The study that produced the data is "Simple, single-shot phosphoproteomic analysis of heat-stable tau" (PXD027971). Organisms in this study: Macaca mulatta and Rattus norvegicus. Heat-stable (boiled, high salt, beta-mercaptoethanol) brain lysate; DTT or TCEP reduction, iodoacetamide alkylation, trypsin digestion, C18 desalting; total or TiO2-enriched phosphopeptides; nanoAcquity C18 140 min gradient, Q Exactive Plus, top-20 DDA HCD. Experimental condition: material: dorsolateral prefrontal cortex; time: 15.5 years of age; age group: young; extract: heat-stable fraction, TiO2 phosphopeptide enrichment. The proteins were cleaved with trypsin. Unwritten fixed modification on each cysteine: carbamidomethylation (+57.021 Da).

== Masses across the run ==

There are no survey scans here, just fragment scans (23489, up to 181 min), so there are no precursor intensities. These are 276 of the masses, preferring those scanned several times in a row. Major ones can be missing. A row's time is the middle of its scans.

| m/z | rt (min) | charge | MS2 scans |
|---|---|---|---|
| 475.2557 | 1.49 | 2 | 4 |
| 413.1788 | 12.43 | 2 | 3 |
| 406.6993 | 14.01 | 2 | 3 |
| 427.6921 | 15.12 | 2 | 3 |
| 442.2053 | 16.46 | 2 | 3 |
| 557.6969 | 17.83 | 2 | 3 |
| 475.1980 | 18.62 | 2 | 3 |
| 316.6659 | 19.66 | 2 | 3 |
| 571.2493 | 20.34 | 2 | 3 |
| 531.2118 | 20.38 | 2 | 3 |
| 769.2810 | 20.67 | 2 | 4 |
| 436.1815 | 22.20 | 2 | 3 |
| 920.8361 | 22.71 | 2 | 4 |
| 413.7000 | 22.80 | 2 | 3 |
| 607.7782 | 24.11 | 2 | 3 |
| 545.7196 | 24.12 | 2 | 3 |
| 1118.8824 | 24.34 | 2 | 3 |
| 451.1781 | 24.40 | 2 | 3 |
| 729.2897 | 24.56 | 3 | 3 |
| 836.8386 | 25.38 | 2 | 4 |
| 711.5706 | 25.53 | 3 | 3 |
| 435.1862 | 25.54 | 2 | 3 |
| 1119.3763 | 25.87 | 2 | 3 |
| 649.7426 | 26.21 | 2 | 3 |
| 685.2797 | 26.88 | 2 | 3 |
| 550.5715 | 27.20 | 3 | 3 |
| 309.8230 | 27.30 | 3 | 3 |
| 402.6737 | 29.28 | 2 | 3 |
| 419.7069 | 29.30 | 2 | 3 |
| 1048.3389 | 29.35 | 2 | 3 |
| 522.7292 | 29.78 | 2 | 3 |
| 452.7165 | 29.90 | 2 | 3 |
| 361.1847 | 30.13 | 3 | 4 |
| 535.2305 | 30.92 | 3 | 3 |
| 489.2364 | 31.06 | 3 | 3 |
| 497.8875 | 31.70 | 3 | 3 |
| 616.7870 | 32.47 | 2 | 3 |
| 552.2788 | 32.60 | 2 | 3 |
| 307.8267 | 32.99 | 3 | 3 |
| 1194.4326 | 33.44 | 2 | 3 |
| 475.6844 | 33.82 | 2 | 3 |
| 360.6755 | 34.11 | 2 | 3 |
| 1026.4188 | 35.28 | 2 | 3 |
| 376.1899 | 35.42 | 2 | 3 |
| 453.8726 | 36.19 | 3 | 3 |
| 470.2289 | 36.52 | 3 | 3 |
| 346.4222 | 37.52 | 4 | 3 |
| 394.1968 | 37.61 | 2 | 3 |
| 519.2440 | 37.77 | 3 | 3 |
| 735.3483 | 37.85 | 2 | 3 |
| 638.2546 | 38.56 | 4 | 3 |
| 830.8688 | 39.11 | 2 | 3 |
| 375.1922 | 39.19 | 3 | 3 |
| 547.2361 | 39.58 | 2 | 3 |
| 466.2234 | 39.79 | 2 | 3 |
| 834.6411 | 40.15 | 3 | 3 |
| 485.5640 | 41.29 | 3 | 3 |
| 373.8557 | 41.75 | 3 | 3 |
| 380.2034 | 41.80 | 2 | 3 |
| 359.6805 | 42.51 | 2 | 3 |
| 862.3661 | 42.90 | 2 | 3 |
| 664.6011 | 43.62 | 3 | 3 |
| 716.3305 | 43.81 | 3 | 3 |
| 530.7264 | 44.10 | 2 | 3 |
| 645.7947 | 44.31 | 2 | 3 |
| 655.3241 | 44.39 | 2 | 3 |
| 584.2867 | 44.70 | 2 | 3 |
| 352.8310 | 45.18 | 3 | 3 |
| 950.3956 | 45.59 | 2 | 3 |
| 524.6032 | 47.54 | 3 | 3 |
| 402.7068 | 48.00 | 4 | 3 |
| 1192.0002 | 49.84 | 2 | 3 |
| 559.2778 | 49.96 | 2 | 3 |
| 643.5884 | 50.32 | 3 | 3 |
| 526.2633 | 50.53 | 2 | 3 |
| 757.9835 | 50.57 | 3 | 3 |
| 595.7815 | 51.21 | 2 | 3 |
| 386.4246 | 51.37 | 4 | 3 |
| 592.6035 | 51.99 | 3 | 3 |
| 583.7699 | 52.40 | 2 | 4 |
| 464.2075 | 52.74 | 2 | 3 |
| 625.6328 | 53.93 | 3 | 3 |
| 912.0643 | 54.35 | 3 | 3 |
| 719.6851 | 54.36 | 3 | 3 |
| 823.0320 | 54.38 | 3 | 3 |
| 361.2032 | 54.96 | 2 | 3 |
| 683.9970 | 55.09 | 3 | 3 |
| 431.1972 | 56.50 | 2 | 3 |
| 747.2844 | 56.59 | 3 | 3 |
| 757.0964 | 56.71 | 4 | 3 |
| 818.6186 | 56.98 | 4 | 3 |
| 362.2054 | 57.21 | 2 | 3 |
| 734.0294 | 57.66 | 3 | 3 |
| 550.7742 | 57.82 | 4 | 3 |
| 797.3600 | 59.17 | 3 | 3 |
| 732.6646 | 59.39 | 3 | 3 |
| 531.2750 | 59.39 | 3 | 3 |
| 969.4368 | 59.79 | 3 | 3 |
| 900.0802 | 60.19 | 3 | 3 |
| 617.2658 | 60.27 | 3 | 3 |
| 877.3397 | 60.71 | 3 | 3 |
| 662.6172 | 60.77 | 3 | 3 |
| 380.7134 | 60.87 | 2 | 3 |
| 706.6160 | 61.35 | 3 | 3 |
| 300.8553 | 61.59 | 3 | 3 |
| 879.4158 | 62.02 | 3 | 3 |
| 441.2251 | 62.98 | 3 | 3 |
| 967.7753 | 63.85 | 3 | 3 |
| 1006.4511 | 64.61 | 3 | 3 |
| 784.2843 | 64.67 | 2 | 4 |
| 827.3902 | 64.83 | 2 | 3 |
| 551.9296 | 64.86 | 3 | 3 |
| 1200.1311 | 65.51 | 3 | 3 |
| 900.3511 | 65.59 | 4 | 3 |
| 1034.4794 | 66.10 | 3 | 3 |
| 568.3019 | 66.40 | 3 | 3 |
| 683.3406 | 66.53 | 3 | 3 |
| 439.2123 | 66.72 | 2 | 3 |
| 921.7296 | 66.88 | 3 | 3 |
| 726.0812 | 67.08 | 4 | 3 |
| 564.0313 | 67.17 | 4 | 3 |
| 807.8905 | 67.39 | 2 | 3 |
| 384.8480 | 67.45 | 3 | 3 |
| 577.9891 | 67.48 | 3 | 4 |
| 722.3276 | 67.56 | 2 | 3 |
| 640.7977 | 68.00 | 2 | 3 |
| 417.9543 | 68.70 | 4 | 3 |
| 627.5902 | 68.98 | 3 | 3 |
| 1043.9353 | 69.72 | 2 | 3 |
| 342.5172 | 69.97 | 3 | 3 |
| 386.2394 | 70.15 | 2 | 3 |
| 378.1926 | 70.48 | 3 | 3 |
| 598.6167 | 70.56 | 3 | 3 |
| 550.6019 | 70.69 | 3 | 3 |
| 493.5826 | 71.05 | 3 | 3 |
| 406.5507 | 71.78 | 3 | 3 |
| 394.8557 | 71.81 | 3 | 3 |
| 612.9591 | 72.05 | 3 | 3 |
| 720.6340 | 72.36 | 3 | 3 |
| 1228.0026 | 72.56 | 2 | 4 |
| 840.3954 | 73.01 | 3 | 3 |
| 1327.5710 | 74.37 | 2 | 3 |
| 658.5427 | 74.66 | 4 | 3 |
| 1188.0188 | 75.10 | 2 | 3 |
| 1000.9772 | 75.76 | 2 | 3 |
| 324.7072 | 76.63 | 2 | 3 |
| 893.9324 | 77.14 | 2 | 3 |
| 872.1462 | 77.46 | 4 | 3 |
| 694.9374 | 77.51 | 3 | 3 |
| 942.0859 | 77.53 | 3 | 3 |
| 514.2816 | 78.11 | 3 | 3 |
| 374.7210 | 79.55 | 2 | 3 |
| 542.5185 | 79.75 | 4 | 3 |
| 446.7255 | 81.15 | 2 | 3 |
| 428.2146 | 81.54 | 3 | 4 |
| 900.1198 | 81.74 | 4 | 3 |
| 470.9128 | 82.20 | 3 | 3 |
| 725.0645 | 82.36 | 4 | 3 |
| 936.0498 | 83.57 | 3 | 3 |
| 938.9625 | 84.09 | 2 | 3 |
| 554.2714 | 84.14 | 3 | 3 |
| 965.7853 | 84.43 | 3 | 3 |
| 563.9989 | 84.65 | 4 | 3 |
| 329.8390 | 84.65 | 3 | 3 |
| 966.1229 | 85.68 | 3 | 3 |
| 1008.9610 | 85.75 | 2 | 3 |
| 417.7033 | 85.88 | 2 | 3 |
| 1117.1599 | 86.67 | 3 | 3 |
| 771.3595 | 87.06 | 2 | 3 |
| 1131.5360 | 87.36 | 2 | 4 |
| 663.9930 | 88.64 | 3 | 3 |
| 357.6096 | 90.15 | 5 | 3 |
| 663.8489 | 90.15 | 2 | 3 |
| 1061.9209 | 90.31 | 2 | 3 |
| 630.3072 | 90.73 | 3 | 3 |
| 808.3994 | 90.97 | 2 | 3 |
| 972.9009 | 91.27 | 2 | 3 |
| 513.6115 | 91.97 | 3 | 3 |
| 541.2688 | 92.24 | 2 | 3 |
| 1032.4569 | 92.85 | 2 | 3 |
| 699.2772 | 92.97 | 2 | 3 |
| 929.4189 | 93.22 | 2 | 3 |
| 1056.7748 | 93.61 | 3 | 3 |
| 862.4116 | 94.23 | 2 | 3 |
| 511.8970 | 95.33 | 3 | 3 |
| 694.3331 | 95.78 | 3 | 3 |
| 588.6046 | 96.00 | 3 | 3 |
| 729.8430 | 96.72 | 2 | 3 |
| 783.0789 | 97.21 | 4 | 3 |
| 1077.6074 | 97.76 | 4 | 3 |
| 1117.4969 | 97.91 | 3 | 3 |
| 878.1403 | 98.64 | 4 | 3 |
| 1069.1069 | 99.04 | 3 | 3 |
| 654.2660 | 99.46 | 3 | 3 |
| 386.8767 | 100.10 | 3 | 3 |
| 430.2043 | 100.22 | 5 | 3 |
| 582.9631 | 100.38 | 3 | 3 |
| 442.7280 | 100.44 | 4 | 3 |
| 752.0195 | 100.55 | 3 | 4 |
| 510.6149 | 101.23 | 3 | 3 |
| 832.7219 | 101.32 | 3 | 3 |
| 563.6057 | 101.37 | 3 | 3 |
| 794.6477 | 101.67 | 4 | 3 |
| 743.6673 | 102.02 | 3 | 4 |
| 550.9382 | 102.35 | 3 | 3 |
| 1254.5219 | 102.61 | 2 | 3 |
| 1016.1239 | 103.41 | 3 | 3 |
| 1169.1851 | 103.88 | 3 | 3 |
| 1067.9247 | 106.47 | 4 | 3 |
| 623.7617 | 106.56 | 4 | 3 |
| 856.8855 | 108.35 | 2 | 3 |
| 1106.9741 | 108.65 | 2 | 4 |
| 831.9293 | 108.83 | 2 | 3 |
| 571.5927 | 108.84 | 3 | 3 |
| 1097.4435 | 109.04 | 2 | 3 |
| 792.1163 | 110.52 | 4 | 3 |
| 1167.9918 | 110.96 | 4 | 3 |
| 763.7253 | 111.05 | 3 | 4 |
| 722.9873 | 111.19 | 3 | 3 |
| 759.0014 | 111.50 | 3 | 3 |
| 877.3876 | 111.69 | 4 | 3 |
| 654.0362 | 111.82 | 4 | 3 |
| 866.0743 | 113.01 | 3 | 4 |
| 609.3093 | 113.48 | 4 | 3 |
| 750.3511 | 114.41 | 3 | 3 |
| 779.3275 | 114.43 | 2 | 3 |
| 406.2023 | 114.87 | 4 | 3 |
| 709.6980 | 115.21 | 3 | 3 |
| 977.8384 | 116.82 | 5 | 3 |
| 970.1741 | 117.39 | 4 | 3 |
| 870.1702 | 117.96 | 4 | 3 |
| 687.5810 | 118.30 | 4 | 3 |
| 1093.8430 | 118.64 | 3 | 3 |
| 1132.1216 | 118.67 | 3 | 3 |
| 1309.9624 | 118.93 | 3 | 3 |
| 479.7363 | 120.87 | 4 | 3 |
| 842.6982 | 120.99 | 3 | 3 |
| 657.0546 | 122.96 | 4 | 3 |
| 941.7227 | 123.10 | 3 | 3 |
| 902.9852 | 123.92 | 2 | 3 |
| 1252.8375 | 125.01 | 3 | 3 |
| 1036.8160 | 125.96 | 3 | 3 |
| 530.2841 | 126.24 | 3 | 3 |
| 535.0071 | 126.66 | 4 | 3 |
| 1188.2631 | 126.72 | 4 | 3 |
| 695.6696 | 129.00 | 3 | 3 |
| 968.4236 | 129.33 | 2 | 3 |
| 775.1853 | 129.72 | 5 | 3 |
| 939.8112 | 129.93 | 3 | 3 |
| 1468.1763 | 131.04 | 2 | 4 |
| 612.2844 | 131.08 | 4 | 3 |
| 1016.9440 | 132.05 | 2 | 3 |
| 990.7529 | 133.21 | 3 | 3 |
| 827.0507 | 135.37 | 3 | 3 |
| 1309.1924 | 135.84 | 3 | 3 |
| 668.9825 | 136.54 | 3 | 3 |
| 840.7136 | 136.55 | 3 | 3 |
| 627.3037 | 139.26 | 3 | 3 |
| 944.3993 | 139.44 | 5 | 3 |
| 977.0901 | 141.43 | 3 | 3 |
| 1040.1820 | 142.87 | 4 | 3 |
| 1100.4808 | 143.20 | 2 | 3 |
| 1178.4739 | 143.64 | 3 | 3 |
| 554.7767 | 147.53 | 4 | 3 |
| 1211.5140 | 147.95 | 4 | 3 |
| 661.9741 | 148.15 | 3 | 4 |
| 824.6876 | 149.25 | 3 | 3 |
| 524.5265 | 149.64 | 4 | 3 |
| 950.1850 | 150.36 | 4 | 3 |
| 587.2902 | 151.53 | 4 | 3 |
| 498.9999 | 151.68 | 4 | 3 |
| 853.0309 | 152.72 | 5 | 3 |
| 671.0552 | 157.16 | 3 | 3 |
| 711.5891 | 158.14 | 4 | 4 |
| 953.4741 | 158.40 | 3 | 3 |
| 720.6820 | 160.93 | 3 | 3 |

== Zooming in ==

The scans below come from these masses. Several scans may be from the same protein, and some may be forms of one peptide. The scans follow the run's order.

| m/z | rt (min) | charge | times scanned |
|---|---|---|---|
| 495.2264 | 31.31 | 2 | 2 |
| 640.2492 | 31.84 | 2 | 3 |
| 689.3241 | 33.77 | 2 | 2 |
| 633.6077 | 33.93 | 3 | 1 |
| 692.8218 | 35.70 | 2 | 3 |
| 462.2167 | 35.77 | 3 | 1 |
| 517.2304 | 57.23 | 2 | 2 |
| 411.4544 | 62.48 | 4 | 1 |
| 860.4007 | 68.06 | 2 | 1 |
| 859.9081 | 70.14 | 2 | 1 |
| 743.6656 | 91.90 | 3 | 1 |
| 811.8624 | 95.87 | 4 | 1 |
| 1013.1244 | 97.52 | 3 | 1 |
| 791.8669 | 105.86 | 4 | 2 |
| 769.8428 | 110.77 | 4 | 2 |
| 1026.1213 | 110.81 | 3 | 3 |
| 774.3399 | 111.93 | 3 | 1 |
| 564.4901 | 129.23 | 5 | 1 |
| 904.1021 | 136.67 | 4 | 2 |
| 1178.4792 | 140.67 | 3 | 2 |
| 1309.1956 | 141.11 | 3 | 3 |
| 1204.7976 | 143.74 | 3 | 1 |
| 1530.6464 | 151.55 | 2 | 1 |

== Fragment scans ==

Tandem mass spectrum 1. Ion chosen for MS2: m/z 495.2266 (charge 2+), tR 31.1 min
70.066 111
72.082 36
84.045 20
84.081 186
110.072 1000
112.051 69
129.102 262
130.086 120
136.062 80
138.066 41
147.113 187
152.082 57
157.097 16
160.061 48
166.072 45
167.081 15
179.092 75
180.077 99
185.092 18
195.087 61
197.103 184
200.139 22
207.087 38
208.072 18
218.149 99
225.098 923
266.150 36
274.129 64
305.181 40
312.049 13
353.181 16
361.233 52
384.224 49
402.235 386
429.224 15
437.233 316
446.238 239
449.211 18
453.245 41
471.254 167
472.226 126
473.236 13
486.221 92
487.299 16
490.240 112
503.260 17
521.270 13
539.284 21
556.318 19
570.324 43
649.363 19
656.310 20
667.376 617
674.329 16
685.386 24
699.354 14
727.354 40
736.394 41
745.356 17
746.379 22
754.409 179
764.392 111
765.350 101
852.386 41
Annotation: 147.113 [y1 +K] | 218.149 [y2 +A] | 305.181 [y3 +S] | 402.235 [y4 +P] | 765.350 [y7 +PVS[+79.9663]] | 852.386 [y8 +S] | 225.098 [b2 +HS] | 129.102 [y1-H2O] | 130.086 [y1-NH3] | 200.139 [y2-H2O] | 384.224 [y4-H2O] | 471.254 [y5-H3PO4] | 570.324 [y6-H3PO4] | 667.376 [y7-H3PO4] | 754.409 [y8-H3PO4] | 207.087 [b2-H2O] | 490.240 [b5-H3PO4] | 674.329 [b7-H3PO4] | 745.356 [b8-H3PO4] | 197.103 [a2] | 446.238 [prec-H3PO4++] | 486.221 [prec-H2O++] | 157.097 [internal-SP-CO] | 167.081 [internal-SP-H2O] | 185.092 [internal-SP] | 70.066 [imm(P)] | 72.082 [imm(V)] | 84.081 [imm(K-NH3)] | 110.072 [imm(H)]
Peptide call: HSPVS[+79.9663]PSAK
Estimated probability: 99%
Source protein: Ankyrin-2 (EGK_16033, G7MRU2)

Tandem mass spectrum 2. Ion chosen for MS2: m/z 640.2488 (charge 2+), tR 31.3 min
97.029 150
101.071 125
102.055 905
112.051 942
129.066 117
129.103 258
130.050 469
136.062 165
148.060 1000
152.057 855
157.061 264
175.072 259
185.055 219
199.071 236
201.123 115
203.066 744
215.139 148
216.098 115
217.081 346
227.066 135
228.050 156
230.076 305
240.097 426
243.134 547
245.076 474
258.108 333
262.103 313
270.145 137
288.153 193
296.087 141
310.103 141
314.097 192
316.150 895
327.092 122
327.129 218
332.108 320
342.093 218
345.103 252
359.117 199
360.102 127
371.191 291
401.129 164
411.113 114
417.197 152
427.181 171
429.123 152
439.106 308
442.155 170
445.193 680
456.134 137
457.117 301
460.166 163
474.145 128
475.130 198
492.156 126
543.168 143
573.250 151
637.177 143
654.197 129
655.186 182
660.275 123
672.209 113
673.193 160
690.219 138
Annotation: 148.060 [y1 +E] | 262.103 [y2 +N] | 203.066 [b2 +SD] | 316.150 [b3 +I] | 445.193 [b4 +E] | 573.250 [b5 +Q] | 130.050 [y1-H2O] | 245.076 [y2-NH3] | 359.117 [y3-NH3] | 474.145 [y4-NH3] | 690.219 [y6-NH3] | 185.055 [b2-H2O] | 427.181 [b4-H2O] | 175.072 [a2] | 288.153 [a3] | 417.197 [a4] | 314.097 [internal-SED-H2O] | 332.108 [internal-SED] | 371.191 [internal-IEQ] | 460.166 [internal-QSED] | 101.071 [imm(Q)] | 102.055 [imm(E)]
Peptide call: SDIEQSEDNNE
Estimated probability: 99%
Source protein: a variant or close relative of Ankyrin-2 (EGK_16033, G7MRU2)

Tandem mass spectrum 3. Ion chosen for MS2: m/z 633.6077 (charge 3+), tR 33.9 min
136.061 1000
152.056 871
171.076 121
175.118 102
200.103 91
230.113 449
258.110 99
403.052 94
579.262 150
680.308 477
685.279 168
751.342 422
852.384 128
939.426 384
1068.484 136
Annotation: 579.262 [y5] | 680.308 [y6 +T] | 751.342 [y7 +A] | 852.384 [y8 +T] | 939.426 [y9 +S] | 1068.484 [y10 +E] | 230.113 [b2 +TQ] | 685.279 [b7-H2O] | 200.103 [internal-QA] | 258.110 [internal-QE]
Peptide call: TQADSEAQESTATSDETK
Estimated probability: 90%
Source protein: Ankyrin-2 (EGK_16033, G7MRU2)

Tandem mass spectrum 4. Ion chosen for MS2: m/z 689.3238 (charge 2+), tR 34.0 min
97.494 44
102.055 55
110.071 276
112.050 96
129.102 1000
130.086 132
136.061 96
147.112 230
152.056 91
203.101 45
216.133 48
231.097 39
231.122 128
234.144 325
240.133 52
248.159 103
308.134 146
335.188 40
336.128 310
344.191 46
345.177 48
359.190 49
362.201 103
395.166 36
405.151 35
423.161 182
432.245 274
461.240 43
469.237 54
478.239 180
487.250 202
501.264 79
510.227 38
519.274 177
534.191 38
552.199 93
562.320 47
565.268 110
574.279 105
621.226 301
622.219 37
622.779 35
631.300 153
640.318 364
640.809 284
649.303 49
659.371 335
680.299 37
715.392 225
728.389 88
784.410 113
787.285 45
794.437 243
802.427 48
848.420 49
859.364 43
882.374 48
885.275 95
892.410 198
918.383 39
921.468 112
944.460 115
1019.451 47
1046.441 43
Annotation: 147.112 [y1 +K] | 248.159 [y2 +T] | 335.188 [y3 +S] | 432.245 [y4 +P] | 519.274 [y5 +S] | 715.392 [y7 +PV] | 1019.451 [y9 +HS[+79.9663]] | 510.227 [y9++] | 574.279 [y10++ +K] | 231.097 [b2 +TE] | 359.190 [b3 +K] | 859.364 [b7] | 129.102 [y1-H2O] | 130.086 [y1-NH3] | 501.264 [y5-H2O] | 784.410 [y8-H3PO4] | 921.468 [y9-H3PO4] | 461.240 [y9-H3PO4++] | 478.239 [b4-H2O] | 565.268 [b5-H3PO4] | 848.420 [b8-H3PO4] | 203.101 [a2] | 102.055 [imm(E)] | 110.071 [imm(H)]
Peptide call: TEKHS[+79.9663]PVSPSTK
Estimated probability: 99%
Source protein: Ankyrin-2 (EGK_16033, G7MRU2)

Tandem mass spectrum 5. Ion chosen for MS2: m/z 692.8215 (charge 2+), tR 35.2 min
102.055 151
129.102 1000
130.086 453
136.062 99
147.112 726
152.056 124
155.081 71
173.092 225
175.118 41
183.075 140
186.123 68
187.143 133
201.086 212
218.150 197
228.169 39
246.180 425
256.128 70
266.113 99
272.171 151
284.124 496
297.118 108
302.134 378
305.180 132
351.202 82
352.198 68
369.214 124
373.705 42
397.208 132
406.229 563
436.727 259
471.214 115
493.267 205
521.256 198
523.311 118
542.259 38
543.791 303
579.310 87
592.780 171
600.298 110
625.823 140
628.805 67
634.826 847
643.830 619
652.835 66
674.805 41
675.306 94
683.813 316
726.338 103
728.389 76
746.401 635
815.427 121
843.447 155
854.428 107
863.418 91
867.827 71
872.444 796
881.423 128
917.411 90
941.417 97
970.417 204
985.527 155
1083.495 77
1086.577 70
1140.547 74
Annotation: 147.112 [y1 +K] | 218.150 [y2 +A] | 305.180 [y3 +S] | 406.229 [y4 +T] | 521.256 [y5 +D] | 746.401 [y7 +PK] | 373.705 [y7++] | 970.417 [y9 +GS[+79.9663]] | 1083.495 [y10 +L] | 542.259 [y10++] | 592.780 [y11++ +T] | 201.086 [b2 +EA] | 302.134 [b3 +T] | 129.102 [y1-H2O] | 130.086 [y1-NH3] | 728.389 [y7-H2O] | 815.427 [y8-H3PO4] | 872.444 [y9-H3PO4] | 436.727 [y9-H3PO4++] | 985.527 [y10-H3PO4] | 493.267 [y10-H3PO4++] | 1086.577 [y11-H3PO4] | 543.791 [y11-H3PO4++] | 579.310 [y12-H3PO4++] | 183.075 [b2-H2O] | 284.124 [b3-H2O] | 397.208 [b4-H2O] | 1140.547 [b12-H3PO4] | 102.055 [a1] | 173.092 [a2] | 643.830 [prec-H3PO4++] | 683.813 [prec-H2O++] | 600.298 [internal-PKDTSA]
Peptide call: EATLGS[+79.9663]PKDTSAK
Estimated probability: 99%
Source protein: Ankyrin-2 (EGK_16033, G7MRU2)

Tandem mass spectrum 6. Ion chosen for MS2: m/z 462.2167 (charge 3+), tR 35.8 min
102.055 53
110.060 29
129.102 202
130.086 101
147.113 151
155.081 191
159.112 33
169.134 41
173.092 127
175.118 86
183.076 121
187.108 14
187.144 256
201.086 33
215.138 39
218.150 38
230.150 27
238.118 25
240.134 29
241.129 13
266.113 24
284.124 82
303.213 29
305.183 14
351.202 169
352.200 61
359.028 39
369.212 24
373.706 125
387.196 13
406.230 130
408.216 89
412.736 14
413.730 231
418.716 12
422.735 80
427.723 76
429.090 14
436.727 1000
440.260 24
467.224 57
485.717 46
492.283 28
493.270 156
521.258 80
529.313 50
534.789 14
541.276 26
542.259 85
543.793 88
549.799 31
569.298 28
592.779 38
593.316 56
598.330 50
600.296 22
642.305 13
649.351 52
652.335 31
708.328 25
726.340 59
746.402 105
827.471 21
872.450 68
Same neutral mass as scan 5, in a different charge state. Shared peaks include scan 5's y2, y3, y4, y5, y7, y7++, y10++ and y11++.
Annotation: 147.113 [y1 +K] | 218.150 [y2 +A] | 305.183 [y3 +S] | 406.230 [y4 +T] | 521.258 [y5 +D] | 649.351 [y6 +K] | 746.402 [y7 +P] | 373.706 [y7++] | 485.717 [y9++ +GS[+79.9663]] | 542.259 [y10++ +L] | 592.779 [y11++ +T] | 201.086 [b2 +EA] | 129.102 [y1-H2O] | 130.086 [y1-NH3] | 408.216 [y8-H3PO4++] | 872.450 [y9-H3PO4] | 436.727 [y9-H3PO4++] | 493.270 [y10-H3PO4++] | 543.793 [y11-H3PO4++] | 183.076 [b2-H2O] | 284.124 [b3-H2O] | 102.055 [a1] | 173.092 [a2] | 187.144 [internal-TL-CO] | 215.138 [internal-TL] | 600.296 [internal-PKDTSA]
Peptide call: EATLGS[+79.9663]PKDTSAK
Estimated probability: 99%
Source protein: Ankyrin-2 (EGK_16033, G7MRU2)

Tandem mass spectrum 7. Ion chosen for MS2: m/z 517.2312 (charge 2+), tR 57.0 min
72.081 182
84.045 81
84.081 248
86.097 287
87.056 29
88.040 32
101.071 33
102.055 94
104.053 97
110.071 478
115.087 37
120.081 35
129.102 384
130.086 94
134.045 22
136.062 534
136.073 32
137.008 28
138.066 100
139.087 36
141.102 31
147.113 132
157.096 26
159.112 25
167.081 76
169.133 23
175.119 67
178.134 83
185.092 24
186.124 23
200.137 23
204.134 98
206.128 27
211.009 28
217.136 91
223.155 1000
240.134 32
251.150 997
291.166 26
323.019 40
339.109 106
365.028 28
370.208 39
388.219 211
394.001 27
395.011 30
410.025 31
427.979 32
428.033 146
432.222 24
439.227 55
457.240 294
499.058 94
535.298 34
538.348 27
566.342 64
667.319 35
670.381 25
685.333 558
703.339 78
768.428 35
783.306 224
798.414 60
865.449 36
Annotation: 147.113 [y1 +K] | 204.134 [y2 +G] | 291.166 [y3 +S] | 388.219 [y4 +P] | 783.306 [y7 +PMS[+79.9663]] | 251.150 [b2 +HL] | 129.102 [y1-H2O] | 130.086 [y1-NH3] | 186.124 [y2-H2O] | 370.208 [y4-H2O] | 457.240 [y5-H3PO4] | 685.333 [y7-H3PO4] | 798.414 [y8-H3PO4] | 223.155 [a2] | 157.096 [internal-PS-CO] | 167.081 [internal-PS-H2O] | 185.092 [internal-PS] | 84.081 [imm(K-NH3)] | 86.097 [imm(L/I)] | 104.053 [imm(M)] | 110.071 [imm(H)]
Peptide call: HLPMS[+79.9663]PSGK
Estimated probability: 99%
Source protein: Ankyrin-2 (EGK_16033, G7MRU2)

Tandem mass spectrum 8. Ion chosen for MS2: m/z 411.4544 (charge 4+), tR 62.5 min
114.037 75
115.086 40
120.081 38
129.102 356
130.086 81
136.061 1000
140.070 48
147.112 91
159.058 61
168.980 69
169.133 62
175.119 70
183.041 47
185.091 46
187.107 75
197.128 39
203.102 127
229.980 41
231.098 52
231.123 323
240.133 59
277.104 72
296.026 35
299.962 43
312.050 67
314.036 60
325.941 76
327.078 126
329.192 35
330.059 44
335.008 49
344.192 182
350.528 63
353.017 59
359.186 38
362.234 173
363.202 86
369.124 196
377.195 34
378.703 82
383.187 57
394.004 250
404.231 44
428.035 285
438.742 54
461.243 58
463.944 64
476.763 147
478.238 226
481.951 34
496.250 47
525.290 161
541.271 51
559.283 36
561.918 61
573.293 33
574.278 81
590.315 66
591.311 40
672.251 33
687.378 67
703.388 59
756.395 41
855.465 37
Annotation: 147.112 [y1 +K] | 687.378 [y6] | 344.192 [y6++] | 574.278 [y10++] | 383.187 [y10+++] | 231.098 [b2 +TE] | 496.250 [b4 +KH] | 129.102 [y1-H2O] | 130.086 [y1-NH3] | 573.293 [y5-NH3] | 756.395 [y7-H3PO4] | 378.703 [y7-H3PO4++] | 855.465 [y8-H3PO4] | 476.763 [y9-H3PO4++] | 525.290 [y10-H3PO4++] | 478.238 [b4-H2O] | 203.102 [a2] | 541.271 [internal-PGRTE]
Peptide call: TEKHPPVS[+79.9663]PGRTEK
Estimated probability: 99%
Source protein: Ankyrin-2 (EGK_16033, G7MRU2)

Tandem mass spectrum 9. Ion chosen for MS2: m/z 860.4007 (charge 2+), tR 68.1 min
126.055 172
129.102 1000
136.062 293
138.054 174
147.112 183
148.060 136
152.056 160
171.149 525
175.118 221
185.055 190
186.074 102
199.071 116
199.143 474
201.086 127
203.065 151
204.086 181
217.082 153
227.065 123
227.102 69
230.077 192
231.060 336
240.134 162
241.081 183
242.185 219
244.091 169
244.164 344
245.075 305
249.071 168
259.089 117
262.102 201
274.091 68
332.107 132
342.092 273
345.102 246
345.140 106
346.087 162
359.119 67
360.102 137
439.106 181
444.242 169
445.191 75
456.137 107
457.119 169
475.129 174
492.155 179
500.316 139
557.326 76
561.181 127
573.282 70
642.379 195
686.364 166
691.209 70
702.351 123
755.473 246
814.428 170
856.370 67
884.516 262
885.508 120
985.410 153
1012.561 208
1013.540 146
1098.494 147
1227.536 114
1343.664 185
Annotation: 148.060 [y1 +E] | 262.102 [y2 +N] | 492.155 [y4 +DN[+0.9840]] | 199.143 [b2 +VV] | 642.379 [b6] | 1012.561 [b9 +IEQ] | 1343.664 [b12 +SED] | 244.091 [y2-H2O] | 245.075 [y2-NH3] | 359.119 [y3-H2O] | 360.102 [y3-NH3] | 475.129 [y4-NH3] | 691.209 [y6-NH3] | 171.149 [a2] | 332.107 [internal-SED] | 345.102 [internal-DN[+0.9840]N] | 345.140 [internal-EQS] | 444.242 [internal-LKSD] | 445.191 [internal-SDIE]
Peptide call: VVLKSDIEQSEDN[+0.9840]NE
Estimated probability: 90%
Not ruled out: VVLKSDIEQSEDNN[+0.9840]E (confidence 5%)
Source protein: a variant or close relative of Ankyrin-2 (EGK_16033, G7MRU2)

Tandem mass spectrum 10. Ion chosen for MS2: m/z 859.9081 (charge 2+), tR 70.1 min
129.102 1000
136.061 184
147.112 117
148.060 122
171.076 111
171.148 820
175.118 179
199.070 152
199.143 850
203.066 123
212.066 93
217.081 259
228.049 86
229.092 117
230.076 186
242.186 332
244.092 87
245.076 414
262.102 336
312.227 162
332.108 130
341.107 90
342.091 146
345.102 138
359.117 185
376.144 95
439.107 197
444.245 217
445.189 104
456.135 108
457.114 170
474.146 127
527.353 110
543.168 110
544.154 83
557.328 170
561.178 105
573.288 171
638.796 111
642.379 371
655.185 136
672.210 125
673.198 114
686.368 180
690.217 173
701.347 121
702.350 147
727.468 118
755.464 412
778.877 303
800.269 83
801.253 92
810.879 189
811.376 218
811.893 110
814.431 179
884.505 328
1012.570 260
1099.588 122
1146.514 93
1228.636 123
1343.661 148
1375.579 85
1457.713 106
Against scan 9, the neutral mass is about 0.99 Da lighter. Recurring here: that scan's b2, b6, b9, b12, y1 and y2.
Annotation: 148.060 [y1 +E] | 262.102 [y2 +N] | 376.144 [y3 +N] | 199.143 [b2 +VV] | 312.227 [b3 +L] | 527.353 [b5 +KS] | 642.379 [b6 +D] | 755.464 [b7 +I] | 884.505 [b8 +E] | 1012.570 [b9 +Q] | 1099.588 [b10 +S] | 1228.636 [b11 +E] | 1343.661 [b12 +D] | 1457.713 [b13 +N] | 244.092 [y2-H2O] | 245.076 [y2-NH3] | 359.117 [y3-NH3] | 474.146 [y4-NH3] | 690.217 [y6-NH3] | 171.148 [a2] | 727.468 [a7] | 199.070 [internal-SE-H2O] | 203.066 [internal-SD] | 217.081 [internal-SE] | 229.092 [internal-NN] | 230.076 [internal-DN] | 242.186 [internal-LK] | 332.108 [internal-SED] | 444.245 [internal-LKSD] | 445.189 [internal-SDIE]
Peptide call: VVLKSDIEQSEDNNE
Estimated probability: 99%
Source protein: a variant or close relative of Ankyrin-2 (EGK_16033, G7MRU2)

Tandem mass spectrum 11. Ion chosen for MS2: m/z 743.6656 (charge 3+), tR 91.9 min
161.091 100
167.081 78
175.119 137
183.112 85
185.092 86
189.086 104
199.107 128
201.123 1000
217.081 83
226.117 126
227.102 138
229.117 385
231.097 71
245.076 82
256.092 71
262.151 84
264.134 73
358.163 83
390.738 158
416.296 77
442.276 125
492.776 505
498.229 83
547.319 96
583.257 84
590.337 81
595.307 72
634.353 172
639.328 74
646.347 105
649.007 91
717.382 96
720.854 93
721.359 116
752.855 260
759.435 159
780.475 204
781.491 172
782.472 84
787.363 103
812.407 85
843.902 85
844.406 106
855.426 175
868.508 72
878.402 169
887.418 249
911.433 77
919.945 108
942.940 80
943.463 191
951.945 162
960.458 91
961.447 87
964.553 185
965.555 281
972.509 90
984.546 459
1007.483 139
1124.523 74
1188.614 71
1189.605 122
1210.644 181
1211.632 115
Annotation: 175.119 [y1 +R] | 262.151 [y2 +S] | 547.319 [y5 +TAL] | 634.353 [y6 +S] | 1007.483 [y9 +PEM[+15.9949]] | 752.855 [y13++] | 229.117 [b2 +DL] | 358.163 [b3 +E] | 720.854 [y13-CH4SO++] | 787.363 [y14-H3PO4++] | 843.902 [y15-H3PO4++] | 887.418 [y16-H3PO4++] | 951.945 [y17-H3PO4++] | 1124.523 [b10-H3PO4] | 201.123 [a2] | 498.229 [internal-PRED] | 721.359 [y13-CH4SO++ iso1] | 844.406 [y15-H3PO4++ iso1]
Peptide call: DLESLS[+79.9663]PREDPEM[+15.9949]STALSR
Estimated probability: 99%
Source protein: Protein FAM131B (EGK_14276, G7MN60)

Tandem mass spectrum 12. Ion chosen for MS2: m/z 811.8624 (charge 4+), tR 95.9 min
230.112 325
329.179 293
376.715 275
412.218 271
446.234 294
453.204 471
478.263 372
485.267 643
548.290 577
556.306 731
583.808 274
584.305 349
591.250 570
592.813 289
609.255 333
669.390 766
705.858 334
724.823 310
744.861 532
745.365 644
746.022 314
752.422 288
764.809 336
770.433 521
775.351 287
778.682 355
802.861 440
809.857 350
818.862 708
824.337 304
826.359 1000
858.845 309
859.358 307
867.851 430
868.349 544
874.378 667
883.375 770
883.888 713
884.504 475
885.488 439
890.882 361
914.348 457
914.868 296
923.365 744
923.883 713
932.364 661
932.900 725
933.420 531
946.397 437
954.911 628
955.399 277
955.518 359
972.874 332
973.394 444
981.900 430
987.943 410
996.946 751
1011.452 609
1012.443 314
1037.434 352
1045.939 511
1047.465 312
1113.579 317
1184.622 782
Annotation: 453.204 [y3 +YDR] | 859.358 [y24+++] | 329.179 [b3 +KAE] | 485.267 [b5 +GV] | 556.306 [b6 +A] | 669.390 [b7 +L] | 770.433 [b8 +T] | 955.518 [b10 +NA] | 478.263 [b10++] | 1113.579 [b12 +TG] | 1184.622 [b13 +A] | 592.813 [b13++] | 609.255 [y5-H3PO4] | 932.364 [y8-H2O] | 824.337 [y15-H3PO4++] | 867.851 [y16-H3PO4++] | 981.900 [y18-H3PO4++] | 1045.939 [y20-H3PO4++] | 752.422 [b8-H2O] | 376.715 [b8-H2O++] | 548.290 [b12-H2O++] | 583.808 [b13-H2O++] | 584.305 [b13-NH3++] | 230.112 [internal-ATG] | 868.349 [y16-H3PO4++ iso1]
Peptide call: KAEGVALTNATGAVESTS[+79.9663]QAGDRGSVS[+79.9663]SYDR
Estimated probability: 20%
Not ruled out: KAEGVALTNATGAVESTSQAGDRGS[+79.9663]VS[+79.9663]SYDR (confidence 15%); KAEGVALTNATGAVESTS[+79.9663]QAGDRGSVSS[+79.9663]YDR (confidence 15%); KAEGVALTNATGAVESTSQAGDRGS[+79.9663]VSS[+79.9663]YDR (confidence 10%)
Source protein: Protein kinase C and casein kinase substrate in neurons protein 1 (PACSIN1, G7MRS0), if the peptide is right

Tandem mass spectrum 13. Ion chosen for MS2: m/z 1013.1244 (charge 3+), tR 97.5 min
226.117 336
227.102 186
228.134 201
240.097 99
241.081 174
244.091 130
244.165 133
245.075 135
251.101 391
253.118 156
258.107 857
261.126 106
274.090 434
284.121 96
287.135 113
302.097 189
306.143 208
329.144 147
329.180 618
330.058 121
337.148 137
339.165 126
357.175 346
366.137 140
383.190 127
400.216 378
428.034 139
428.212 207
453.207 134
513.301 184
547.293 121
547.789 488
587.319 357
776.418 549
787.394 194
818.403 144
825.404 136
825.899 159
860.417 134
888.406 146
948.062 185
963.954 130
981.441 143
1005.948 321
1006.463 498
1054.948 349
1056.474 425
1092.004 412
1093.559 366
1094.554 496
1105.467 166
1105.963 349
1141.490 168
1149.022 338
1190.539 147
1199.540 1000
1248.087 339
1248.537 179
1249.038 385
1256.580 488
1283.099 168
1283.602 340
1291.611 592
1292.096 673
Annotation: 453.207 [y3 +YDR] | 1054.948 [y20++] | 1105.467 [y21++ +T] | 1248.537 [y24++ +TNA] | 258.107 [b3 +AEG] | 357.175 [b4 +V] | 428.212 [b5 +A] | 1005.948 [y20-H3PO4++] | 1056.474 [y21-H3PO4++] | 1092.004 [y22-H3PO4++] | 1149.022 [y23-H3PO4++] | 1199.540 [y24-H3PO4++] | 1291.611 [y26-H3PO4++] | 240.097 [b3-H2O] | 339.165 [b4-H2O] | 329.180 [a4] | 400.216 [a5] | 228.134 [internal-GVA] | 244.091 [internal-AGD] | 287.135 [internal-TNA] | 1105.963 [y21++ iso1] | 1249.038 [y24++ iso1]
Peptide call: AEGVALTNATGAVESTSQAGDRGS[+79.9663]VSSYDR selected as M+1
Estimated probability: 30%
Not ruled out: AEGVALTNATGAVESTSQAGDRGSVSS[+79.9663]YDR selected as M+1 (confidence 30%); AEGVALTNATGAVESTSQAGDRGSVS[+79.9663]SYDR selected as M+1 (confidence 25%)
Source protein: Protein kinase C and casein kinase substrate in neurons protein 1 (PACSIN1, G7MRS0)

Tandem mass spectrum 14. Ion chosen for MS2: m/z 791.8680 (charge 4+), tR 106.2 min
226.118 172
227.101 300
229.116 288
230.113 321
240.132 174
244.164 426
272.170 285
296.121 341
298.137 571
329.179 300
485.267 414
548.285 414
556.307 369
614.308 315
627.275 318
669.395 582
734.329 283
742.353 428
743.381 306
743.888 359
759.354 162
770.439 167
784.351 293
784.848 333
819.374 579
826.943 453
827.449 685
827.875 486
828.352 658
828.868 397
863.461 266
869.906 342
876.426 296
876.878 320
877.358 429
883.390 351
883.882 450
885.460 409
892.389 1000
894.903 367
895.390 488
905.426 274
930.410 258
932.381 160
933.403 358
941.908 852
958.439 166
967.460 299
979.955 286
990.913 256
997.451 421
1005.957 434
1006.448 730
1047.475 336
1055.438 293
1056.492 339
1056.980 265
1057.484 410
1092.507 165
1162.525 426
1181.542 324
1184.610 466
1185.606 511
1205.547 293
Annotation: 627.275 [y5] | 876.878 [y16++] | 990.913 [y18++ +VE] | 329.179 [b3 +KAE] | 485.267 [b5 +GV] | 556.307 [b6 +A] | 669.395 [b7 +L] | 770.439 [b8 +T] | 1184.610 [b13] | 997.451 [b30+++] | 784.351 [y15-H3PO4++] | 827.875 [y16-H3PO4++] | 892.389 [y17-H3PO4++] | 932.381 [y17-H2O++] | 1005.957 [y20-H3PO4++] | 1056.492 [y21-H3PO4++] | 548.285 [b12-H2O++] | 230.113 [internal-ATG] | 784.848 [y15-H3PO4++ iso1] | 1185.606 [b13 iso1]
Peptide call: KAEGVALTNATGAVESTS[+79.9663]QAGDRGSVSSYDR
Estimated probability: 35%
Not ruled out: KAEGVALTNATGAVESTSQAGDRGS[+79.9663]VSSYDR (confidence 25%); KAEGVALTNATGAVEST[+79.9663]SQAGDRGSVSSYDR (confidence 20%)
Source protein: Protein kinase C and casein kinase substrate in neurons protein 1 (PACSIN1, G7MRS0), if the peptide is right

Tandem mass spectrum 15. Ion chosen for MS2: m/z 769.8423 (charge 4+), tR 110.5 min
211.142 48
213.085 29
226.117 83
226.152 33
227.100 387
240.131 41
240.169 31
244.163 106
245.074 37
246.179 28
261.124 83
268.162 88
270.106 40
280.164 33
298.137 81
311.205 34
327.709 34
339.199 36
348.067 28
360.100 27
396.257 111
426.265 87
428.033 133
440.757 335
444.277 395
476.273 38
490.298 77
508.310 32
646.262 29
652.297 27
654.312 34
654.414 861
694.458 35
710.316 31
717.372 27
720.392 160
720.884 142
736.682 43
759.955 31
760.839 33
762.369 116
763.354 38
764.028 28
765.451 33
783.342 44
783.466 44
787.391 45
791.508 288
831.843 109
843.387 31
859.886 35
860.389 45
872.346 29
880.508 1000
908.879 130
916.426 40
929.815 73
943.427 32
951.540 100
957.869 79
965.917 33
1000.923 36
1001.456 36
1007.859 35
Annotation: 246.179 [y2 +VK] | 444.277 [y4 +PT] | 654.414 [y6 +PL] | 327.709 [y6++] | 880.508 [y8 +PE] | 440.757 [y8++] | 951.540 [y9 +A] | 476.273 [y9++] | 929.815 [b15++] | 426.265 [y4-H2O] | 765.451 [y7-H2O] | 957.869 [b17-H3PO4++] | 211.142 [internal-PL] | 213.085 [internal-DP] | 227.100 [internal-PE] | 245.074 [internal-DE] | 268.162 [internal-PGL] | 270.106 [internal-DPG] | 298.137 [internal-APE] | 339.199 [internal-PGLA] | 360.100 [internal-DED] | 508.310 [internal-PLPTV]
Peptide call: AELKKGS[+79.9663]S[+79.9663]EES[+79.9663]LDEDPGLAPEPLPTVK
Estimated probability: 60%
Source protein: Ankyrin-2 (EGK_16033, G7MRU2), if the peptide is right

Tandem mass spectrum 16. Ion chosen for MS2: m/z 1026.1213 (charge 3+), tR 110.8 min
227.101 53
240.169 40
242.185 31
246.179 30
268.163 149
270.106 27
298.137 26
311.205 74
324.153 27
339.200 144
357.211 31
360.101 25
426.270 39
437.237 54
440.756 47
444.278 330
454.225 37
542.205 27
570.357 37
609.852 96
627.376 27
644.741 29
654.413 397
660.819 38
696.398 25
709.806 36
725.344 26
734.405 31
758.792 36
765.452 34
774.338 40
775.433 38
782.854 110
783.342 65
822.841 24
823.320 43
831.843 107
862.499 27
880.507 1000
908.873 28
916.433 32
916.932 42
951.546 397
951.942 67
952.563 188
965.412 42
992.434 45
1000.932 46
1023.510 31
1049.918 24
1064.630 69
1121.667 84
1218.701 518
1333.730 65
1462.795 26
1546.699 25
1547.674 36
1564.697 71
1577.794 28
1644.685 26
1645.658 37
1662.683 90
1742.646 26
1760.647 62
Annotation: 246.179 [y2 +VK] | 444.278 [y4 +PT] | 654.413 [y6 +PL] | 880.507 [y8 +PE] | 440.756 [y8++] | 951.546 [y9 +A] | 1064.630 [y10 +L] | 1218.701 [y12 +PG] | 609.852 [y12++] | 1333.730 [y13 +D] | 1577.794 [y15 +DE] | 570.357 [b5] | 627.376 [b6 +G] | 426.270 [y4-H2O] | 765.452 [y7-H2O] | 862.499 [y8-H2O] | 696.398 [b7-H3PO4] | 992.434 [b9-H3PO4] | 644.741 [b11-H3PO4++] | 758.792 [b13-H3PO4++] | 823.320 [b14-H3PO4++] | 1760.647 [b15-H3PO4] | 1049.918 [b19-H3PO4++] | 227.101 [internal-PE] | 242.185 [internal-LK] | 268.163 [internal-PGL] | 270.106 [internal-DPG] | 298.137 [internal-APE] | 324.153 [internal-PEP] | 339.200 [internal-PGLA] | 360.101 [internal-DED] | 437.237 [internal-PEPL]
Peptide call: AELKKGS[+79.9663]S[+79.9663]EES[+79.9663]LDEDPGLAPEPLPTVK
Estimated probability: 98%
Source protein: Ankyrin-2 (EGK_16033, G7MRU2)

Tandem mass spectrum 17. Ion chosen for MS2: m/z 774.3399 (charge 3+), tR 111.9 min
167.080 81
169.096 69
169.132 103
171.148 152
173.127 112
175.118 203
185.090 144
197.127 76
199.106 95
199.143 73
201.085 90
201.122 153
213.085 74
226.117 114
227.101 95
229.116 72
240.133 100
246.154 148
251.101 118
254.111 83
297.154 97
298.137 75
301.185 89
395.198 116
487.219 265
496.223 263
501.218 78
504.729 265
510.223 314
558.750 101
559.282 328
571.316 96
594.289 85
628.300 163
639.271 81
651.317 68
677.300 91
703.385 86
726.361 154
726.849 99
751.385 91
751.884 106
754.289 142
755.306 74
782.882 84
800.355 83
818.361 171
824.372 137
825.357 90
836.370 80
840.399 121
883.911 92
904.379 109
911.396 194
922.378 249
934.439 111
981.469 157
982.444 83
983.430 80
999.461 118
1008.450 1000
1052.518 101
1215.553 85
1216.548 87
Annotation: 175.118 [y1 +R] | 677.300 [y5] | 824.372 [y6 +F] | 911.396 [y7 +S] | 1008.450 [y8 +P] | 504.729 [y8++] | 651.317 [y11++ +PPV] | 201.085 [b2 +EA] | 922.378 [b9-H3PO4] | 510.223 [b10-H3PO4++] | 558.750 [b11-H3PO4++] | 1215.553 [b12-H3PO4] | 1216.548 [b12-H3PO4 iso1]
Peptide call: EAEAHSDLS[+79.9663]PPVPSFNCEVR
Estimated probability: 70%
Not ruled out: EAEAHS[+79.9663]DLSPPVPSFNCEVR (confidence 20%)
Source protein: RING-type E3 ubiquitin transferase (PJA2, I0FWU1)

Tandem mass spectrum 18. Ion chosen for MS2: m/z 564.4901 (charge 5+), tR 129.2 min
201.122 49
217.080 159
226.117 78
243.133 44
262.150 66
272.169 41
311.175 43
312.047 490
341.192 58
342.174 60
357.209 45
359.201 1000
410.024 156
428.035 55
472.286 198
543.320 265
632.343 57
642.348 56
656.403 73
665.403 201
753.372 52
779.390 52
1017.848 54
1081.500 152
Annotation: 262.150 [y2 +SR] | 359.201 [y3 +P] | 472.286 [y4 +L] | 543.320 [y5 +A] | 656.403 [y6 +L] | 217.080 [b2 +TD] | 1081.500 [b20++] | 341.192 [y3-H2O] | 342.174 [y3-NH3] | 226.117 [internal-PQ] | 243.133 [internal-LE]
Peptide call: TDTGTESKPQGVIRS[+79.9663]PQGLELALPSR selected as M+1
Estimated probability: 40%
Not ruled out: TDTGTES[+79.9663]KPQGVIRSPQGLELALPSR selected as M+1 (confidence 10%); TDT[+79.9663]GTESKPQGVIRSPQGLELALPSR selected as M+1 (confidence 5%); TDTGT[+79.9663]ESKPQGVIRSPQGLELALPSR selected as M+1 (confidence 5%)
Source protein: Ankyrin-2 (EGK_16033, G7MRU2), if the peptide is right

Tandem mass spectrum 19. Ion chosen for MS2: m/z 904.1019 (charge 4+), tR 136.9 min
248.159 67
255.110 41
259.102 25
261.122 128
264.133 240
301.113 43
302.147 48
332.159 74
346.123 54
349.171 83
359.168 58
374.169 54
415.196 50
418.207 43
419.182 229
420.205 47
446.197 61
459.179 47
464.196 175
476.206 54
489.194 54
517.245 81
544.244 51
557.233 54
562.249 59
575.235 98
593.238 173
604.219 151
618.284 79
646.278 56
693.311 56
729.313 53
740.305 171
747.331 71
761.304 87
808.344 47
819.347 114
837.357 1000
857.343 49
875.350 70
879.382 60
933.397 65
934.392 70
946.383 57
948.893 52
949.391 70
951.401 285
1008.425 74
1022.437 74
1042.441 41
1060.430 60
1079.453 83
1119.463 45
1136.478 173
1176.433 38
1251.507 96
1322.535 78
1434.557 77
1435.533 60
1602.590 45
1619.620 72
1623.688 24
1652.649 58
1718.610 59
Annotation: 349.171 [y3 +DSK] | 464.196 [y4 +D] | 593.238 [y5 +E] | 740.305 [y6 +F] | 837.357 [y7 +P] | 419.182 [y7++] | 951.401 [y8 +N] | 476.206 [y8++] | 1022.437 [y9 +A] | 1079.453 [y10 +G] | 1136.478 [y11 +G] | 1251.507 [y12 +N[+0.9840]] | 1322.535 [y13 +A] | 446.197 [b4] | 618.284 [b6 +AT] | 747.331 [b7 +E] | 933.397 [b8 +W] | 819.347 [y7-H2O] | 1119.463 [y11-NH3] | 1434.557 [y14-NH3] | 729.313 [b7-H2O] | 1619.620 [b15-H2O] | 418.207 [a4] | 259.102 [internal-SGN] | 261.122 [internal-PY] | 301.113 [internal-AN[+0.9840]GG] | 302.147 [internal-PFG] | 332.159 [internal-PYA] | 359.168 [internal-NPF] | 374.169 [internal-PFE] | 489.194 [internal-PFED] | 562.249 [internal-PYATE] | 604.219 [internal-PFEDD]
Peptide call: GQPYATEWSDDESGNPFGGS[+79.9663]EAN[+0.9840]GGANPFEDDSK
Estimated probability: 85%
Source protein: Protein kinase C and casein kinase substrate in neurons protein 1 (PACSIN1, G7MRS0)

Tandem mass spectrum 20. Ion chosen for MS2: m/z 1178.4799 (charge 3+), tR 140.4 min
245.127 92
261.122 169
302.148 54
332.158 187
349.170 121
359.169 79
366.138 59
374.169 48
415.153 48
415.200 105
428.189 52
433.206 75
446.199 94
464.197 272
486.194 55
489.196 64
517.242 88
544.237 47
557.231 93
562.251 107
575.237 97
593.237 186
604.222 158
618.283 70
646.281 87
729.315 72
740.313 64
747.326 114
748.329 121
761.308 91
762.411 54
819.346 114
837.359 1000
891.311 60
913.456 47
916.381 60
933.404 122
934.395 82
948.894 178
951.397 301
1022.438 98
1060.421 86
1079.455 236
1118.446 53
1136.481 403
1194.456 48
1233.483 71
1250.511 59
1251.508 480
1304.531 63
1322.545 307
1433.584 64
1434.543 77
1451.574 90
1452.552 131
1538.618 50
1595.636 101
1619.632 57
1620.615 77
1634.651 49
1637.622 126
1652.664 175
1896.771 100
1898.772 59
Relative to scan 19, the neutral mass is about 79.96 Da lighter. Shared peaks include that scan's y6, y7, y8, y9, y10, y11, y12 and y13.
Annotation: 349.170 [y3 +DSK] | 464.197 [y4 +D] | 593.237 [y5 +E] | 740.313 [y6 +F] | 837.359 [y7 +P] | 951.397 [y8 +N] | 1022.438 [y9 +A] | 1079.455 [y10 +G] | 1136.481 [y11 +G] | 1251.508 [y12 +N[+0.9840]] | 1322.545 [y13 +A] | 1451.574 [y14 +E] | 1538.618 [y15 +S] | 1595.636 [y16 +G] | 1652.664 [y17 +G] | 1896.771 [y19 +PF] | 948.894 [y19++] | 446.199 [b4] | 517.242 [b5 +A] | 618.283 [b6 +T] | 747.326 [b7 +E] | 933.404 [b8 +W] | 1637.622 [b15] | 575.237 [y5-H2O] | 819.346 [y7-H2O] | 1304.531 [y13-H2O] | 1433.584 [y14-H2O] | 1434.543 [y14-NH3] | 761.308 [y15-NH3++] | 1634.651 [y17-H2O] | 428.189 [b4-H2O] | 729.315 [b7-H2O] | 916.381 [b8-NH3] | 1118.446 [b10-NH3] | 1619.632 [b15-H2O] | 1620.615 [b15-NH3] | 245.127 [internal-PF] | 261.122 [internal-PY] | 302.148 [internal-PFG] | 332.158 [internal-PYA] | 359.169 [internal-NPF] | 374.169 [internal-PFE] | 433.206 [internal-PYAT] | 489.196 [internal-PFED] | 562.251 [internal-PYATE] | 604.222 [internal-PFEDD] | 748.329 [internal-PYATEW]
Peptide call: GQPYATEWSDDESGNPFGGSEAN[+0.9840]GGANPFEDDSK
Estimated probability: 99%
Source protein: Protein kinase C and casein kinase substrate in neurons protein 1 (PACSIN1, G7MRS0)

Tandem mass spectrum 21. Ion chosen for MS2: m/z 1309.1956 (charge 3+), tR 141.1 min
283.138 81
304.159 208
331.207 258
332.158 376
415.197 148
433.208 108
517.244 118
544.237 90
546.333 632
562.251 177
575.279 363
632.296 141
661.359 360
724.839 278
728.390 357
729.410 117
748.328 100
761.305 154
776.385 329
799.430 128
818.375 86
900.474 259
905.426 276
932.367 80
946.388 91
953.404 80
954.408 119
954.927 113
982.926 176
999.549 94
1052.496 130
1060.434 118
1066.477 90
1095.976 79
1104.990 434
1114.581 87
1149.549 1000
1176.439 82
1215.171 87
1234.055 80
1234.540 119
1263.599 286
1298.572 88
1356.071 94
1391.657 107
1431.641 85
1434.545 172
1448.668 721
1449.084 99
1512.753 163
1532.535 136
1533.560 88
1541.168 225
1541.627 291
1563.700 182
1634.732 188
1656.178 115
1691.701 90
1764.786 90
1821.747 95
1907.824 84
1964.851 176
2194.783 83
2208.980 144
Relative to scan 19, this peptide measures about 312.19 Da heavier. Shifted by that mass: scan 19's y3 to 661.359 (y6 here), y4 to 776.385 (y7 here), y5 to 905.426 (y8 here), y6 to 1052.496 (y9 here), y7 to 1149.549 (y10 here).
Annotation: 331.207 [y3 +GVR] | 546.333 [y5 +SK] | 661.359 [y6 +D] | 776.385 [y7 +D] | 905.426 [y8 +E] | 1052.496 [y9 +F] | 1149.549 [y10 +P] | 575.279 [y10++] | 1263.599 [y11 +N] | 632.296 [y11++] | 1391.657 [y13 +GA] | 1448.668 [y14 +G] | 724.839 [y14++] | 1563.700 [y15 +N[+0.9840]] | 1634.732 [y16 +A] | 283.138 [b3 +GQP] | 1431.641 [y14-NH3] | 1095.976 [y22-H3PO4++] | 1656.178 [y32-H3PO4++] | 1691.701 [y33-H3PO4++] | 1821.747 [y35-H3PO4++] | 332.158 [internal-PYA] | 433.208 [internal-PYAT] | 562.251 [internal-PYATE] | 748.328 [internal-PYATEW]
Peptide call: GQPYATEWSDDESGNPFGGS[+79.9663]EAN[+0.9840]GGANPFEDDSKGVR
Estimated probability: 90%
Source protein: Protein kinase C and casein kinase substrate in neurons protein 1 (PACSIN1, G7MRS0)

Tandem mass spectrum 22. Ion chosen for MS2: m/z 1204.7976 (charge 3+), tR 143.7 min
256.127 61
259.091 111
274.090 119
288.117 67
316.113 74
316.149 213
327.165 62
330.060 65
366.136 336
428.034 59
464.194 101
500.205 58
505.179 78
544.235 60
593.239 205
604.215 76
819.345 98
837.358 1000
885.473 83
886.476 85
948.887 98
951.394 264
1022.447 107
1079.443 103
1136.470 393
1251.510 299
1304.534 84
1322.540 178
Annotation: 464.194 [y4] | 593.239 [y5 +E] | 837.358 [y7 +PF] | 951.394 [y8 +N] | 1022.447 [y9 +A] | 1079.443 [y10 +G] | 1136.470 [y11 +G] | 288.117 [y5-H2O++] | 819.345 [y7-H2O] | 1304.534 [y13-NH3] | 500.205 [b5-NH3] | 604.215 [internal-PFEDD]
Peptide call: GQPYATEWSDDESGNPFGGS[+79.9663]EANGGANPFEDDSK
Estimated probability: 20%
Not ruled out: GQPYATEWS[+79.9663]DDESGNPFGGSEANGGANPFEDDSK (confidence 15%); GQPYATEWSDDES[+79.9663]GNPFGGSEANGGANPFEDDSK (confidence 15%); GQPYAT[+79.9663]EWSDDESGNPFGGSEANGGANPFEDDSK (confidence 10%)
Source protein: Protein kinase C and casein kinase substrate in neurons protein 1 (PACSIN1, G7MRS0), if the peptide is right

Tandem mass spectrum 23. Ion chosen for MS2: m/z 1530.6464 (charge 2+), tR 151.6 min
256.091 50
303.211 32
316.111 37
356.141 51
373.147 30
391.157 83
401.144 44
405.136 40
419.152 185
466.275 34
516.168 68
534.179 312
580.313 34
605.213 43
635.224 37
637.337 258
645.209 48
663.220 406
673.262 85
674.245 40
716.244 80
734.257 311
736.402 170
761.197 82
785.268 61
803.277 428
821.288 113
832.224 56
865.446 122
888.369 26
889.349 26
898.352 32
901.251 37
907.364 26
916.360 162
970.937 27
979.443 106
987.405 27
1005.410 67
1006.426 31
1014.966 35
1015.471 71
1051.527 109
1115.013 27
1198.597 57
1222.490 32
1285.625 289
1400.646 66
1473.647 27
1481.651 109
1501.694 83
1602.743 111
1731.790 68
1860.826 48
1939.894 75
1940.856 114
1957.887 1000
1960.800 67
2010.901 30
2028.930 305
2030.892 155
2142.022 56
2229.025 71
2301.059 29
Annotation: 303.211 [y2 +KR] | 466.275 [y3 +Y] | 580.313 [y4 +N] | 637.337 [y5 +G] | 736.402 [y6 +V] | 865.446 [y7 +E] | 1051.527 [y8 +W] | 1198.597 [y9 +F] | 1285.625 [y10 +S] | 1400.646 [y11 +D] | 1501.694 [y12 +T] | 1602.743 [y13 +T] | 1731.790 [y14 +E] | 1860.826 [y15 +E] | 1957.887 [y16 +P] | 979.443 [y16++] | 2028.930 [y17 +A] | 1014.966 [y17++] | 2142.022 [y18 +L] | 2229.025 [y19 +S] | 1115.013 [y19++] | 761.197 [b6] | 832.224 [b7 +A] | 1939.894 [y16-H2O] | 1940.856 [y16-NH3] | 970.937 [y16-NH3++] | 2010.901 [y17-H2O] | 256.091 [b3-H3PO4] | 419.152 [b4-H3PO4] | 534.179 [b5-H3PO4] | 663.220 [b6-H3PO4] | 734.257 [b7-H3PO4] | 821.288 [b8-H3PO4] | 901.251 [b8-H2O] | 1005.410 [b10-H3PO4] | 1481.651 [prec-H3PO4++] | 316.111 [internal-DEA] | 356.141 [internal-PEE] | 673.262 [internal-PEETTD] | 1015.471 [y17++ iso1]
Peptide call: [+42.0106]-SGS[+79.9663]YDEASLAPEETTDSFWEVGNYKR
Estimated probability: 85%
Not ruled out: [+42.0106]-S[+79.9663]GSYDEASLAPEETTDSFWEVGNYKR (confidence 15%)
Source protein: Protein kinase C and casein kinase substrate in neurons protein 1 (PACSIN1, G7MRS0)

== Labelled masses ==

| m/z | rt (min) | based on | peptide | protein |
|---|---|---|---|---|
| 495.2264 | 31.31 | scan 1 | HSPVS[+79.9663]PSAK | Ankyrin-2 (G7MRU2) |
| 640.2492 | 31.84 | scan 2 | SDIEQSEDNNE | a variant or close relative of Ankyrin-2 (G7MRU2) |
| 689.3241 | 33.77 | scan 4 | TEKHS[+79.9663]PVSPSTK | Ankyrin-2 (G7MRU2) |
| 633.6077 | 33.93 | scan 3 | TQADSEAQESTATSDETK | Ankyrin-2 (G7MRU2) |
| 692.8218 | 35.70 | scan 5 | EATLGS[+79.9663]PKDTSAK | Ankyrin-2 (G7MRU2) |
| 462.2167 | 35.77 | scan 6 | EATLGS[+79.9663]PKDTSAK | Ankyrin-2 (G7MRU2) |
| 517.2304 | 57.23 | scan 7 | HLPMS[+79.9663]PSGK | Ankyrin-2 (G7MRU2) |
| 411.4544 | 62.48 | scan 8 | TEKHPPVS[+79.9663]PGRTEK | Ankyrin-2 (G7MRU2) |
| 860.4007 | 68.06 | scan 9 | VVLKSDIEQSEDN[+0.9840]NE (site uncertain) | a variant or close relative of Ankyrin-2 (G7MRU2) |
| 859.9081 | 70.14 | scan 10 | VVLKSDIEQSEDNNE | a variant or close relative of Ankyrin-2 (G7MRU2) |
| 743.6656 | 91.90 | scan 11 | DLESLS[+79.9663]PREDPEM[+15.9949]STALSR | Protein FAM131B (G7MN60) |
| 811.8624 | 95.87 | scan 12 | KAEGVALTNATGAVESTS[+79.9663]QAGDRGSVS[+79.9663]SYDR (only a guess) | PACSIN1, if the peptide is right |
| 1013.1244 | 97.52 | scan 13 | AEGVALTNATGAVESTSQAGDRGS[+79.9663]VSSYDR selected as M+1 (site uncertain) | PACSIN1 |
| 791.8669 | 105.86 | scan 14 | KAEGVALTNATGAVESTS[+79.9663]QAGDRGSVSSYDR (only a guess) | PACSIN1, if the peptide is right |
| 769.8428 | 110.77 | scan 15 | AELKKGS[+79.9663]S[+79.9663]EES[+79.9663]LDEDPGLAPEPLPTVK (uncertain) | Ankyrin-2 (G7MRU2), if the peptide is right |
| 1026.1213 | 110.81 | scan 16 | AELKKGS[+79.9663]S[+79.9663]EES[+79.9663]LDEDPGLAPEPLPTVK | Ankyrin-2 (G7MRU2) |
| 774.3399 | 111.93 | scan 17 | EAEAHSDLS[+79.9663]PPVPSFNCEVR (site uncertain) | PJA2 |
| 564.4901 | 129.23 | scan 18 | TDTGTESKPQGVIRS[+79.9663]PQGLELALPSR selected as M+1 (only a guess) | Ankyrin-2 (G7MRU2), if the peptide is right |
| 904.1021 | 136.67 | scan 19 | GQPYATEWSDDESGNPFGGS[+79.9663]EAN[+0.9840]GGANPFEDDSK | PACSIN1 |
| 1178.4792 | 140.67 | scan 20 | GQPYATEWSDDESGNPFGGSEAN[+0.9840]GGANPFEDDSK | PACSIN1 |
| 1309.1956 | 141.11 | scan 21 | GQPYATEWSDDESGNPFGGS[+79.9663]EAN[+0.9840]GGANPFEDDSKGVR | PACSIN1 |
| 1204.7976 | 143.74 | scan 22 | GQPYATEWSDDESGNPFGGS[+79.9663]EANGGANPFEDDSK (only a guess) | PACSIN1, if the peptide is right |
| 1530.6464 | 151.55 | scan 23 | [+42.0106]-SGS[+79.9663]YDEASLAPEETTDSFWEVGNYKR (site uncertain) | PACSIN1 |

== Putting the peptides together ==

- Scans 1, 2, 3, 4, 5, 6, 7, 8, 9, 10 and 16: 9 peptides of Ankyrin-2 (EGK_16033, G7MRU2) or of its close relatives. Scans 15 and 18 may belong here too.
- Scans 13, 19, 20, 21 and 23: 4 peptides of Protein kinase C and casein kinase substrate in neurons protein 1 (PACSIN1, G7MRS0). These scans cover residues 2-27 and 323-389 of its 444 residues. Scans 12, 14 and 22 may belong here too.